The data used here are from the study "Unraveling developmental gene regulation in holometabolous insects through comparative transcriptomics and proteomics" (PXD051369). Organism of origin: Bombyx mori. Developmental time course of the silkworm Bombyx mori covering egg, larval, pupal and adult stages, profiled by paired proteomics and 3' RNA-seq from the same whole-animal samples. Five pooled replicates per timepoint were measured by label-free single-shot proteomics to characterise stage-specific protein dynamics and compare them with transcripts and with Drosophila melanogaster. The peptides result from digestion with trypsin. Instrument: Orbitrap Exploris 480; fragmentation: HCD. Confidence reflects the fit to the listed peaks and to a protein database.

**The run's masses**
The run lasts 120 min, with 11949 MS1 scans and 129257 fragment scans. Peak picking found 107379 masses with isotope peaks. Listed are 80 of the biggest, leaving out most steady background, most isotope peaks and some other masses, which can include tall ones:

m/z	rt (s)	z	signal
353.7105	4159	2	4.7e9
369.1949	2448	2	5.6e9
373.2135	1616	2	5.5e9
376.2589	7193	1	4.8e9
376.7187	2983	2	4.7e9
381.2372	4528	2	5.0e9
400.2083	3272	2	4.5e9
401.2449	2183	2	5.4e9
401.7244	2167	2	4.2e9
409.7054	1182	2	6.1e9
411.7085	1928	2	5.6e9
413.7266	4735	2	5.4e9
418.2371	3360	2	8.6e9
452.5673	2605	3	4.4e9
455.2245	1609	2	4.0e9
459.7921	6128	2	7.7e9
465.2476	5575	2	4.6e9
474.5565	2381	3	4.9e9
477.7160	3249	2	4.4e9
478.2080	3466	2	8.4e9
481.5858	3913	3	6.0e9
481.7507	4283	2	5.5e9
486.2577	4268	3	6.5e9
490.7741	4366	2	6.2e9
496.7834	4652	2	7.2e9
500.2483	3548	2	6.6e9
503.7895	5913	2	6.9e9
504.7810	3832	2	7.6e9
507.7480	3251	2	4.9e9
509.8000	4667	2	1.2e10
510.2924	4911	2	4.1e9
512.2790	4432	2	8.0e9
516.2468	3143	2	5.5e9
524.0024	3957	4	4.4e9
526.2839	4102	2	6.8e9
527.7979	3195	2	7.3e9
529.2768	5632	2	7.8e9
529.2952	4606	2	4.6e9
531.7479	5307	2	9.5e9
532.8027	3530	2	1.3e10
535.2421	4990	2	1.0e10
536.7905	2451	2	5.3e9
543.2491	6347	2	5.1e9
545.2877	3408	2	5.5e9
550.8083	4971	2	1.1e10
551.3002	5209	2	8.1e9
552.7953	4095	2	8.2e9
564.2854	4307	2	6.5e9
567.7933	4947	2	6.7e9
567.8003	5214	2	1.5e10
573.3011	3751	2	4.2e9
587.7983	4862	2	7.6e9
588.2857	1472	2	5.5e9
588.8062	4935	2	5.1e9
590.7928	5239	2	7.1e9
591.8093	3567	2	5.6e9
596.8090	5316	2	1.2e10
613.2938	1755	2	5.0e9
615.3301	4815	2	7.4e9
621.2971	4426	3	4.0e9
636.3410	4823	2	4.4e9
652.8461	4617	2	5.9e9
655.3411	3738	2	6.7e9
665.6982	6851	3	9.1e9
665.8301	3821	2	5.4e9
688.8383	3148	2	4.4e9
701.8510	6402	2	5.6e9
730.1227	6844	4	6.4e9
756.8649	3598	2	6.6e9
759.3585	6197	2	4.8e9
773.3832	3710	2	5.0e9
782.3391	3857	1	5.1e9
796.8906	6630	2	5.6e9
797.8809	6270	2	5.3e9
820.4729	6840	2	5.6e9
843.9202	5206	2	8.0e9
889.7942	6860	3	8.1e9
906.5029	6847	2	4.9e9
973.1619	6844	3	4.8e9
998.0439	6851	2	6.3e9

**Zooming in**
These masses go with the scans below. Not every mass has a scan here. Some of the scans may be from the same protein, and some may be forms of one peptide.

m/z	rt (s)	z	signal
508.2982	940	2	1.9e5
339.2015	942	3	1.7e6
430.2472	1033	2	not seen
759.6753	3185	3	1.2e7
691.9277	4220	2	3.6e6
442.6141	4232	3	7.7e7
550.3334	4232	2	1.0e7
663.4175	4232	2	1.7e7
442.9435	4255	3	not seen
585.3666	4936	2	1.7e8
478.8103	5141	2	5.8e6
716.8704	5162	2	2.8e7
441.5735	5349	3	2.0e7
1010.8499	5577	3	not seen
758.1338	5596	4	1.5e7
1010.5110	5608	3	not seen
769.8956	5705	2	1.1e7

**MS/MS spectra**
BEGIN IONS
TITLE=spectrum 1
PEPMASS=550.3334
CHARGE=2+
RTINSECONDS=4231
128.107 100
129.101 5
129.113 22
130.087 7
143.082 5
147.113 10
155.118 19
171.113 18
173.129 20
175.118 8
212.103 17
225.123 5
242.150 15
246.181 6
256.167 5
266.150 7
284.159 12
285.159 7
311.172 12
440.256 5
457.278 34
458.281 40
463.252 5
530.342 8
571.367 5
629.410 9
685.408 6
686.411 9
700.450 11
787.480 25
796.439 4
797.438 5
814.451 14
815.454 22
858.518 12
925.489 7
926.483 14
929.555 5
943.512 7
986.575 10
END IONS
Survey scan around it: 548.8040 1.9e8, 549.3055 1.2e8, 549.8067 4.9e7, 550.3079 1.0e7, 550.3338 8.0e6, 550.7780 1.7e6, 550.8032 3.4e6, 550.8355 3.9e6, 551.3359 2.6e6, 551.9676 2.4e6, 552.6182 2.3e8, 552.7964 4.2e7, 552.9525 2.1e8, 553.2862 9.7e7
Rank 1: LGAASAVNLKR - 99%
Source protein: Mitochondrial aldehyde dehydrogenase (692889, Q2F5Y9)
Peak labels: 787.48: y7; 129.11: imm. R; 171.11: b2; 242.15: b3; 858.52: y8; 700.45: y6; 986.58: y10; 629.41: y5; 175.12: y1; 530.34: y4; 929.56: y9

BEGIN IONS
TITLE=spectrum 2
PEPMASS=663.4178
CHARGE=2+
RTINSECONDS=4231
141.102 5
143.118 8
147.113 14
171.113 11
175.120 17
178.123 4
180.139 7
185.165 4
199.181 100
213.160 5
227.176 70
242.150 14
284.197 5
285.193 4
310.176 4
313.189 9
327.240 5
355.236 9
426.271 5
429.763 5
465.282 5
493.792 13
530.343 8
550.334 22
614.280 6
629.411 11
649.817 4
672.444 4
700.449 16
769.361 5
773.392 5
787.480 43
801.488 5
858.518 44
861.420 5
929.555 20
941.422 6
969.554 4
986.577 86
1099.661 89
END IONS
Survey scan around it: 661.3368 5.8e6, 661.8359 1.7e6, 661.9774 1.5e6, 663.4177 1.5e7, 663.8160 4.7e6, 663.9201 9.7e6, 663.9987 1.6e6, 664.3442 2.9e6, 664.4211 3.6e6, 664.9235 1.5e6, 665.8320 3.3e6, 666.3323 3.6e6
Against scan 1, the neutral mass is about 226.17 Da heavier. The two peak together, so the shorter may have broken off the longer in the ion source. The peaks in common include scan 1's y1, y4, y5, y6, y7, y8, y9 and y10.
Rank 1: IILGAASAVNLKR - 99%
Source protein: Mitochondrial aldehyde dehydrogenase (692889, Q2F5Y9)
Peak labels: 199.18: a2; 1099.66: y11; 986.58: y10; 227.18: b2; 858.52: y8; 787.48: y7; 550.33: y11 2+; 929.56: y9; 175.12: y1; 700.45: y6; 242.15: LGA internal; 493.79: y10 2+; 171.11: LG internal; 629.41: y5; 313.19: LGAA internal; 355.24: ILGA internal; 143.12: LG-CO internal; 530.34: y4; 284.20: ILG internal; 465.28: y9 2+; 429.76: y8 2+; 969.55: y10-NH3

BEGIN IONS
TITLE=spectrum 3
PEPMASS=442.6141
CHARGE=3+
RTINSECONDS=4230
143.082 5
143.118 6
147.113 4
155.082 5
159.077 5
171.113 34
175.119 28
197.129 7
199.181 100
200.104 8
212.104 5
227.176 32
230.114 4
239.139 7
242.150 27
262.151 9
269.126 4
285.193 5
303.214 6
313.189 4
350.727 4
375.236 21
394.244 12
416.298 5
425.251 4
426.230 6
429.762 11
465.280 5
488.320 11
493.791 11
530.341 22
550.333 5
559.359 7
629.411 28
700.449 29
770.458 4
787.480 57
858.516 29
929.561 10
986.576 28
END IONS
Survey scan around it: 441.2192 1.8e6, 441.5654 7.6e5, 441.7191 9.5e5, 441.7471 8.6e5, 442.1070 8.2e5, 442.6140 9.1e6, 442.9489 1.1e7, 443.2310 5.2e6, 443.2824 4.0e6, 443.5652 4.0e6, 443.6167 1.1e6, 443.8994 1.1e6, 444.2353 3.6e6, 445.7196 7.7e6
The same neutral mass as scan 2, at another charge and at about the same time. Recurring here: scan 2's y7, y8, y8 2+, y9, y9 2+, y10, y10 2+ and y11 2+.
Rank 1: IILGAASAVNLKR - 99%
Source protein: Mitochondrial aldehyde dehydrogenase (692889, Q2F5Y9)
Peak labels: 199.18: a2; 787.48: y7; 171.11: LG internal; 227.18: b2; 858.52: y8; 700.45: y6; 986.58: y10; 629.41: y5; 175.12: y1; 242.15: LGA internal; 530.34: y4; 394.24: y7 2+; 429.76: y8 2+; 493.79: y10 2+; 929.56: y9; 200.10: GAA internal; 303.21: y2; 143.12: LG-CO internal; 159.08: AS internal; 550.33: y11 2+; 143.08: AA internal; 465.28: y9 2+; 416.30: y3; 212.10: AAS-H2O internal; 770.46: y7-NH3; 350.73: y6 2+; 313.19: LGAA internal; 230.11: AAS internal

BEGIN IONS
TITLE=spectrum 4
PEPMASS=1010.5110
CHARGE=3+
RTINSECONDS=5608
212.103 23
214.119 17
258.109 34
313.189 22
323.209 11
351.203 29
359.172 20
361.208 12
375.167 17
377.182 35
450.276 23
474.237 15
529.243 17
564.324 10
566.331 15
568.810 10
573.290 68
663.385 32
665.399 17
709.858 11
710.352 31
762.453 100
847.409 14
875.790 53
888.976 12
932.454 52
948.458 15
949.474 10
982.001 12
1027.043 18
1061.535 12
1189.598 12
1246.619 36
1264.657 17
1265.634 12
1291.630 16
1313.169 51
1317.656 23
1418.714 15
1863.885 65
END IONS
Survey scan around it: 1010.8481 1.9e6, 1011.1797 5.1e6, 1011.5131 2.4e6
Rank 1: EAGFPPGVVNVVPGYGATAGGALTHHPDVDK - 99%
Source protein: Mitochondrial aldehyde dehydrogenase (692889, Q2F5Y9)
Peak labels: 573.29: y5; 1863.89: y19; 932.45: y19 2+; 1313.17: y27 2+; 1246.62: y12; 258.11: b3; 710.35: y6; 351.20: PPGV internal; 450.28: PPGVV internal; 1317.66: y13; 313.19: VVN internal; 214.12: VN internal; 375.17: PGYG internal; 1264.66: y26 2+; 948.46: y8; 566.33: PGVVNV internal; 1418.71: y14; 847.41: y7; 1189.60: y11; 1061.54: y9; 982.00: y20 2+; 361.21: y3; 709.86: y14 2+

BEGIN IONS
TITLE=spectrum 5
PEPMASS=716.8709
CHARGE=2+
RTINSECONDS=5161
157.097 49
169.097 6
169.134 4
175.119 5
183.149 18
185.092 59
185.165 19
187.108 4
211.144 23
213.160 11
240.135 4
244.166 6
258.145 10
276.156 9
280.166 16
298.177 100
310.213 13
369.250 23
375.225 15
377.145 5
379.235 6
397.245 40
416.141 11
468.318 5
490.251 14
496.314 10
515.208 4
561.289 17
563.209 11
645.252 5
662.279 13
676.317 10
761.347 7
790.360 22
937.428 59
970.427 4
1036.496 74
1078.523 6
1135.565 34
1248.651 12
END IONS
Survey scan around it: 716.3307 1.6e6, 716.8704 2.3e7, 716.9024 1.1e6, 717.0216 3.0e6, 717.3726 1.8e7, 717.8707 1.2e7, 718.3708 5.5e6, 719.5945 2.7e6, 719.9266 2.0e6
Rank 1: SPLVVFNDADVEK - 99%
Source protein: Mitochondrial aldehyde dehydrogenase (692889, Q2F5Y9)
Peak labels: 298.18: b3; 1036.50: y9; 937.43: y8; 185.09: b2; 157.10: a2; 397.25: b4; 1135.57: y10; 211.14: PL internal; 369.25: a4; 790.36: y7; 185.17: LV-CO internal; 183.15: PL-CO internal; 561.29: y5; 280.17: b3-H2O; 375.23: y3; 490.25: y4; 310.21: PLV internal; 1248.65: y11; 213.16: LV internal; 416.14: NDAD internal; 258.15: y2-H2O; 676.32: y6; 496.31: b5; 276.16: y2; 379.24: b4-H2O; 377.15: FND internal; 468.32: a5

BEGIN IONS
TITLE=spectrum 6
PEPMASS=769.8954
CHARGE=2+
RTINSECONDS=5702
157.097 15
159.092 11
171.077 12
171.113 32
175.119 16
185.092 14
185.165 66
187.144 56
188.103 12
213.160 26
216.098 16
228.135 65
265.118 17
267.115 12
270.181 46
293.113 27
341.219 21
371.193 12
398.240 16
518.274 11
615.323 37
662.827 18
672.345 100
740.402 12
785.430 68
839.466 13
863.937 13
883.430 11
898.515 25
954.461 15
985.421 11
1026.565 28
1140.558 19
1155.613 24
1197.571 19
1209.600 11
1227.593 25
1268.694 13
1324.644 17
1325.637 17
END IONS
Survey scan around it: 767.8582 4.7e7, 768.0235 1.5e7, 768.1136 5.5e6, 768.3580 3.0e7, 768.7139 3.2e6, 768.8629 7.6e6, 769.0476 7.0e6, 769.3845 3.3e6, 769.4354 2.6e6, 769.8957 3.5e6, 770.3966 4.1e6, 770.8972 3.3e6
Rank 1: TIPSDGEVLTFTMK - 85%
Source protein: Mitochondrial aldehyde dehydrogenase (692889, Q2F5Y9)
Peak labels: 187.14: a2; 1227.59: y11; 1140.56: y10; 662.83: y12 2+; 1325.64: y12 13C; 1324.64: y12; 839.47: y7; 740.40: y6

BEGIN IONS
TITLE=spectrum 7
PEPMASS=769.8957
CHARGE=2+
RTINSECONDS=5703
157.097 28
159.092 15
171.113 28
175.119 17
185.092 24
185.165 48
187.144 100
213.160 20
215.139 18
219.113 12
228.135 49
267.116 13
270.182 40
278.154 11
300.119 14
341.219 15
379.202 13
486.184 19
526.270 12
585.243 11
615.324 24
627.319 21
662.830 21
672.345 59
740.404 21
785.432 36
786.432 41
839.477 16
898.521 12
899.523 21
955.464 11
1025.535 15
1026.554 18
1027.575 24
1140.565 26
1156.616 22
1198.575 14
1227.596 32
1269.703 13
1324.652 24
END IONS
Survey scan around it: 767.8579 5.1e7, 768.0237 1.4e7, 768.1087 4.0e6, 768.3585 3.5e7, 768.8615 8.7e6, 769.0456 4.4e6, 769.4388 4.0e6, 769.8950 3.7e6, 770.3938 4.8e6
Same precursor as scan 6 and at about the same time. Recurring here: that scan's y6, y7, y10, y11, y12 and y12 2+.
Rank 1: TIPSDGEVLTFTMK - 99%
Source protein: Mitochondrial aldehyde dehydrogenase (692889, Q2F5Y9)
Peak labels: 187.14: a2; 1227.60: y11; 1140.57: y10; 1324.65: y12; 662.83: y12 2+; 627.32: y5; 740.40: y6; 486.18: PSDGE internal; 215.14: b2; 839.48: y7; 1025.54: y9; 300.12: PSD internal; 379.20: y3; 526.27: y4; 278.15: y2

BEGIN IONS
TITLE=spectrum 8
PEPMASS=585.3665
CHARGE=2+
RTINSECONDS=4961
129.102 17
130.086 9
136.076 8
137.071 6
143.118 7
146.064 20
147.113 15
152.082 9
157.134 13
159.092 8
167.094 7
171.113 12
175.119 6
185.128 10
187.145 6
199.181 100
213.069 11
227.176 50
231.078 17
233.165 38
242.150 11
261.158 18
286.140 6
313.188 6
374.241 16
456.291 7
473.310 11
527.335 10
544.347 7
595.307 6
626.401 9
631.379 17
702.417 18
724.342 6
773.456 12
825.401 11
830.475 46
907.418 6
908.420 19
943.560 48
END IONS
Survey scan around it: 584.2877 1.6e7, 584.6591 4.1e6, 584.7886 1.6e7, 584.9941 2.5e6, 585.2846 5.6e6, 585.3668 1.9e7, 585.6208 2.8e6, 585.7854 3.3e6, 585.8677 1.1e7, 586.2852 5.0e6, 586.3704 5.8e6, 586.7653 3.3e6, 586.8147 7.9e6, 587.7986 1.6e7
Compared with scan 3, the neutral mass is about 156.10 Da lighter. Recurring here: scan 3's b2. Moved by the same mass: scan 3's y2 to 147.11 (y1 here), y4 to 374.24 (y3 here), y5 to 473.31 (y4 here), y6 to 544.35 (y5 here), y7 to 631.38 (y6 here).
Rank 1: IILGAASAVNLK - 99%
Source protein: Mitochondrial aldehyde dehydrogenase (692889, Q2F5Y9)
Peak labels: 199.18: a2; 227.18: b2; 943.56: y10; 830.48: y9; 702.42: y7; 129.10: y1-H2O; 631.38: y6; 374.24: y3; 147.11: y1; 171.11: LG internal; 773.46: y8; 242.15: LGA internal; 473.31: y4; 130.09: y1-NH3; 143.12: LG-CO internal; 544.35: y5; 313.19: LGAA internal

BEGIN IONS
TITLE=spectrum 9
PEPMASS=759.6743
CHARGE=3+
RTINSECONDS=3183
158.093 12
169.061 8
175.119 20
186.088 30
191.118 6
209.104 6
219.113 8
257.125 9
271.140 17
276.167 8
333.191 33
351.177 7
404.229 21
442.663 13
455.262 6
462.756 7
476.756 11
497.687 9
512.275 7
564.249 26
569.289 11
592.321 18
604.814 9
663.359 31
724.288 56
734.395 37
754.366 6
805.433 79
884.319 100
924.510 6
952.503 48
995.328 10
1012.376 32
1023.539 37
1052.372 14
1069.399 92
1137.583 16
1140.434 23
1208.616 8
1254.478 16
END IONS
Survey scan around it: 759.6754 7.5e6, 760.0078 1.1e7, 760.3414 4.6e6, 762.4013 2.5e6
Rank 1: AAQIAHAAAFANAGQC[Carbamidomethyl]C[Carbamidomethyl]C[Carbamidomethyl]AGTR - 99%
Source protein: Mitochondrial aldehyde dehydrogenase (692889, Q2F5Y9)
Peak labels: 884.32: y7; 1069.40: y9; 805.43: b9; 724.29: y6; 952.50: b10; 734.40: b8; 1023.54: b11; 333.19: y3; 1012.38: y8; 663.36: b7; 186.09: AN internal; 1140.43: y10; 404.23: y4; 175.12: y1; 592.32: b6; 271.14: b3; 1137.58: b12; 1254.48: y11; 1052.37: y9-NH3; 442.66: y7 2+; 158.09: y1-NH3; 569.29: b12 2+; 476.76: b10 2+; 257.13: ANA internal; 604.81: b13 2+; 497.69: y8-H2O 2+; 219.11: AF internal; 1208.62: b13; 276.17: y2; 351.18: AHAA internal; 512.28: b11 2+; 191.12: AF-CO internal; 924.51: a10; 209.10: AH internal; 455.26: b5

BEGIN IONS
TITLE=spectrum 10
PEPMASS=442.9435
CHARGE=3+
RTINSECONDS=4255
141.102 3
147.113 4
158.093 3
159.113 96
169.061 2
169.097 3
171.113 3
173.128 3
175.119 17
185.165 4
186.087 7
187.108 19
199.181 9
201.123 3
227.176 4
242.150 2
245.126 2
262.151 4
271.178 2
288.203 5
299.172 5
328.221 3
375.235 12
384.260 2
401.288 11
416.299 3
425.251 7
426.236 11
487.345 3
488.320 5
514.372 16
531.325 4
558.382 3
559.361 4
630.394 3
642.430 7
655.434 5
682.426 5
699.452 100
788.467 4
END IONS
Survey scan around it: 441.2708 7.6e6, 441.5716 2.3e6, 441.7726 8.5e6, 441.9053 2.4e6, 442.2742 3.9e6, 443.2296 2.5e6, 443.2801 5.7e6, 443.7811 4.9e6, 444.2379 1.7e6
Relative to scan 2, this peptide measures about 0.99 Da heavier. The peaks in common include that scan's b2 and y1. Shifted by that mass: that scan's y4 to 531.33, y5 to 630.39, y7 to 788.47.
Rank 1: IILGAASAVN[Deamidated]LKR - 80%
Source protein: Mitochondrial aldehyde dehydrogenase (692889, Q2F5Y9), if the peptide is right
Peak labels: 175.12: y1; 199.18: a2; 227.18: b2; 531.33: y4; 788.47: y7; 630.39: y5; 158.09: y1-NH3; 416.30: y3

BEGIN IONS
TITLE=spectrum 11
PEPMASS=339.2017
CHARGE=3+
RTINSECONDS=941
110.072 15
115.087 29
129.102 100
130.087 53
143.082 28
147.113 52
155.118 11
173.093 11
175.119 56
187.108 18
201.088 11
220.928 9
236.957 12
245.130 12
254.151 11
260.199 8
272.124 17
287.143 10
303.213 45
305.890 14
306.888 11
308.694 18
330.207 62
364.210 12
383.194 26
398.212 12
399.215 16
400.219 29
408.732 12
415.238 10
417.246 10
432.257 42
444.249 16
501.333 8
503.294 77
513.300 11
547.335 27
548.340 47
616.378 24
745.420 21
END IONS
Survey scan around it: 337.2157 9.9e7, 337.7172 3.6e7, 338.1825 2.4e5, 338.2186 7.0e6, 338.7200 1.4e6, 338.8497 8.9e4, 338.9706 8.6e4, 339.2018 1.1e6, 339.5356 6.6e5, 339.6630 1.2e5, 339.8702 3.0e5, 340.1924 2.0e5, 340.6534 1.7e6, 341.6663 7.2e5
Rank 1: KAAEIAEKR - 99%
Source protein: Mitochondrial aldehyde dehydrogenase (692889, Q2F5Y9)
Peak labels: 503.29: y4; 175.12: y1; 303.21: y2; 432.26: y3; 400.22: b4; 383.19: b4-NH3; 616.38: y5; 745.42: y6; 308.69: y5 2+; 272.12: AAE internal; 444.25: y8 2+; 364.21: y6-H2O 2+; 408.73: y7 2+; 513.30: b5; 254.15: b3-NH3

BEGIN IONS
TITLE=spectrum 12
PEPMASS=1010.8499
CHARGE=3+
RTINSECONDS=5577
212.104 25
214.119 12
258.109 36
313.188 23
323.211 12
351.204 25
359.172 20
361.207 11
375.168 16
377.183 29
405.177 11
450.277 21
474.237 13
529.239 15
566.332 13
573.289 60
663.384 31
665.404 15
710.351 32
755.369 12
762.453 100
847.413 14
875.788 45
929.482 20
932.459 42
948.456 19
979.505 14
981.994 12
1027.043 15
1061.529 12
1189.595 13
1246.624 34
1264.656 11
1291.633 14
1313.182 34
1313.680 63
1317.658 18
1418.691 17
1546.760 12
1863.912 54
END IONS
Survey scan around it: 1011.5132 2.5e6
Rank 1: EAGFPPGVVNVVPGYGATAGGALTHHPDVDK selected as M+1 - 90%
Source protein: Mitochondrial aldehyde dehydrogenase (692889, Q2F5Y9)
Peak labels: 1313.68: y27 2+ 13C; 573.29: y5; 1863.91: y19; 932.46: y19 2+; 258.11: b3; 1313.18: y27 2+; 1246.62: y12; 710.35: y6; 377.18: a4; 351.20: PPGV internal; 313.19: VVN internal; 948.46: y8; 1317.66: y13; 1418.69: y14; 375.17: PGYG internal; 847.41: y7; 1189.60: y11; 566.33: PGVVNV internal; 981.99: y20 2+; 755.37: b8; 1061.53: y9; 1546.76: y16; 214.12: VN internal; 361.21: y3; 405.18: b4; 1264.66: y26 2+

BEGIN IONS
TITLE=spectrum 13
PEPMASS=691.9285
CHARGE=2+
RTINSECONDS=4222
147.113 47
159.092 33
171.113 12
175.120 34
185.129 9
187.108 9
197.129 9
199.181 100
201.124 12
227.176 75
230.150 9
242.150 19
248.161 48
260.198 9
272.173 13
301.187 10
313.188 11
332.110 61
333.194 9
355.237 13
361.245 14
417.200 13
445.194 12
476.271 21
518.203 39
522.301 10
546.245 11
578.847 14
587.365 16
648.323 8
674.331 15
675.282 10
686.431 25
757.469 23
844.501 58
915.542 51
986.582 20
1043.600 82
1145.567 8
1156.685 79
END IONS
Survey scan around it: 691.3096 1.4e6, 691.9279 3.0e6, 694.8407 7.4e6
Compared with scan 2, this peptide measures about 57.02 Da heavier. Recurring here: scan 2's b2 and y1. Shifted by that mass: that scan's y4 to 587.37, y5 to 686.43, y6 to 757.47, y7 to 844.50, y8 to 915.54.
Rank 1: IILGAASAVNLK[Carbamidomethyl]R - 70%
Source protein: Mitochondrial aldehyde dehydrogenase (692889, Q2F5Y9), if the peptide is right
Peak labels: 199.18: a2; 1043.60: y10; 1156.69: y11; 227.18: b2; 844.50: y7; 915.54: y8; 175.12: y1; 686.43: y5; 757.47: y6; 986.58: y9; 242.15: LGA internal; 587.37: y4; 578.85: y11 2+; 355.24: ILGA internal; 171.11: LG internal; 313.19: LGAA internal; 522.30: y10 2+

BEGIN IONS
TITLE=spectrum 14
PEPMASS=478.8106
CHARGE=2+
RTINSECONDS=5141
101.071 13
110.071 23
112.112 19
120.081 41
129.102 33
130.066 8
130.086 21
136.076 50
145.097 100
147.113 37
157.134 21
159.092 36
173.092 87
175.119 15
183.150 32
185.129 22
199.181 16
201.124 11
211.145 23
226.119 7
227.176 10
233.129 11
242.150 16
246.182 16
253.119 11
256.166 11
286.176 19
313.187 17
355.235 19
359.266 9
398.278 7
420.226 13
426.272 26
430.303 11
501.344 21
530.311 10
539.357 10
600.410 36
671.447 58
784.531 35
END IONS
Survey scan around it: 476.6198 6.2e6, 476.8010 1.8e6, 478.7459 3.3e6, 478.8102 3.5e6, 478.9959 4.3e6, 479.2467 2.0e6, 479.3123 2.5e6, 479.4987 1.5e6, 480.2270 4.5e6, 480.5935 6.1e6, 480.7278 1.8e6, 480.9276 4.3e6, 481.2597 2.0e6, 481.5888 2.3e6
Rank 1: TALAVAALVK - 99%
Source protein: Mitochondrial aldehyde dehydrogenase (692889, Q2F5Y9)
Peak labels: 145.10: a2; 173.09: b2; 671.45: y7; 147.11: y1; 600.41: y6; 784.53: y8; 129.10: y1-H2O; 185.13: AL internal; 157.13: AL-CO internal; 501.34: y5; 130.09: y1-NH3; 286.18: b3; 355.24: ALAV internal; 313.19: AVAA internal; 242.15: AVA internal; 246.18: y2; 256.17: ALA internal; 430.30: y4; 359.27: y3

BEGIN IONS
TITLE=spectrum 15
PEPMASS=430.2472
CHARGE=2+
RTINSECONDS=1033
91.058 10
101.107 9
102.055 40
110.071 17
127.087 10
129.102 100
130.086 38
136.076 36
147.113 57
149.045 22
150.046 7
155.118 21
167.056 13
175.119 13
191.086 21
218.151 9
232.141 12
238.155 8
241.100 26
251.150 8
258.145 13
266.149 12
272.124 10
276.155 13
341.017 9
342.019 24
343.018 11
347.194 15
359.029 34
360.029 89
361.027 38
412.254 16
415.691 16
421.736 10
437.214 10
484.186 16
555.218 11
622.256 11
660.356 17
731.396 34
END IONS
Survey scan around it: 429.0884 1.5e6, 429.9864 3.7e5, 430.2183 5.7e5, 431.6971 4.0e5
Against scan 11, the neutral mass is about 156.10 Da lighter. Shifted by that mass: scan 11's y2 to 147.11 (y1 here), y3 to 276.16 (y2 here), y4 to 347.19 (y3 here).
Rank 1: KAAEIAEK - 99%
Source protein: Mitochondrial aldehyde dehydrogenase (692889, Q2F5Y9)
Peak labels: 129.10: y1-H2O; 147.11: y1; 102.06: imm. E; 130.09: y1-NH3; 731.40: y7; 660.36: y6; 347.19: y3; 258.15: y2-H2O; 276.16: y2; 421.74: precursor-NH3 2+; 272.12: AAE internal; 101.11: a1

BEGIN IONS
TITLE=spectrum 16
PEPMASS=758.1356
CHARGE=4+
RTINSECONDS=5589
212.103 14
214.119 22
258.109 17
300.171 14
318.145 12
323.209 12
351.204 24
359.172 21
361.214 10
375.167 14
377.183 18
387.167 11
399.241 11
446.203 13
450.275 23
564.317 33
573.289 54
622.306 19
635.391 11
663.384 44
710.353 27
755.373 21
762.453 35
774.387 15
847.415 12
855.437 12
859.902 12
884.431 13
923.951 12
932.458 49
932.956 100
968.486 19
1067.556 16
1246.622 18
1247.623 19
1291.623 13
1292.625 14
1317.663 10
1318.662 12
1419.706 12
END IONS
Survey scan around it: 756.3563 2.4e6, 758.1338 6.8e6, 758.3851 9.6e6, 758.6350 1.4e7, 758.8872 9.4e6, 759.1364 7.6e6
Same neutral mass as scan 4, at another charge and at about the same time. The peaks in common include that scan's b3, y3, y5, y6, y7, y12, y13 and y19 2+.
Rank 1: EAGFPPGVVNVVPGYGATAGGALTHHPDVDK - 90%
Source protein: Mitochondrial aldehyde dehydrogenase (692889, Q2F5Y9)
Peak labels: 932.96: y19 2+ 13C; 573.29: y5; 932.46: y19 2+; 564.32: PPGVVN internal; 710.35: y6; 351.20: PPGV internal; 450.28: PPGVV internal; 755.37: b8; 1247.62: y12 13C; 968.49: b10; 1246.62: y12; 258.11: b3; 1067.56: b11; 375.17: PGYG internal; 446.20: PGYGA internal; 318.15: PGY internal; 847.42: y7; 923.95: y19-NH3 2+; 1318.66: y13 13C; 387.17: b4-H2O; 1317.66: y13; 361.21: y3

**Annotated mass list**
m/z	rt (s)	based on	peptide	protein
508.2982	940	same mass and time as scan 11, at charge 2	KAAEIAEKR	Mitochondrial aldehyde dehydrogenase (Q2F5Y9)
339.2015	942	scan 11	KAAEIAEKR	Mitochondrial aldehyde dehydrogenase (Q2F5Y9)
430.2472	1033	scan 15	KAAEIAEK	Mitochondrial aldehyde dehydrogenase (Q2F5Y9)
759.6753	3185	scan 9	AAQIAHAAAFANAGQC[Carbamidomethyl]C[Carbamidomethyl]C[Carbamidomethyl]AGTR	Mitochondrial aldehyde dehydrogenase (Q2F5Y9)
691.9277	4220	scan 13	IILGAASAVNLK[Carbamidomethyl]R (uncertain)	Mitochondrial aldehyde dehydrogenase (Q2F5Y9), if the peptide is right
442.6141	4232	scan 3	IILGAASAVNLKR	Mitochondrial aldehyde dehydrogenase (Q2F5Y9)
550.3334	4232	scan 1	LGAASAVNLKR	Mitochondrial aldehyde dehydrogenase (Q2F5Y9)
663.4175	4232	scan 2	IILGAASAVNLKR	Mitochondrial aldehyde dehydrogenase (Q2F5Y9)
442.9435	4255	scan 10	IILGAASAVN[Deamidated]LKR (uncertain)	Mitochondrial aldehyde dehydrogenase (Q2F5Y9), if the peptide is right
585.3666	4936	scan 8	IILGAASAVNLK	Mitochondrial aldehyde dehydrogenase (Q2F5Y9)
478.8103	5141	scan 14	TALAVAALVK	Mitochondrial aldehyde dehydrogenase (Q2F5Y9)
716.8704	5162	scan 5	SPLVVFNDADVEK	Mitochondrial aldehyde dehydrogenase (Q2F5Y9)
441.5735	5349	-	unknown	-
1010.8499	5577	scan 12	EAGFPPGVVNVVPGYGATAGGALTHHPDVDK selected as M+1	Mitochondrial aldehyde dehydrogenase (Q2F5Y9)
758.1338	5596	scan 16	EAGFPPGVVNVVPGYGATAGGALTHHPDVDK	Mitochondrial aldehyde dehydrogenase (Q2F5Y9)
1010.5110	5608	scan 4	EAGFPPGVVNVVPGYGATAGGALTHHPDVDK	Mitochondrial aldehyde dehydrogenase (Q2F5Y9)
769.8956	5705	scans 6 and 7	TIPSDGEVLTFTMK	Mitochondrial aldehyde dehydrogenase (Q2F5Y9)

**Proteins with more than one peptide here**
- Scans 1, 2, 3, 4, 5, 6, 7, 8, 9, 11, 12, 14, 15 and 16: 10 peptides of Mitochondrial aldehyde dehydrogenase (692889, Q2F5Y9). These scans cover residues 131-144, 188-228, 240-252, 261-295 and 309-317 of its 488 residues. Scans 10 and 13 may belong here too.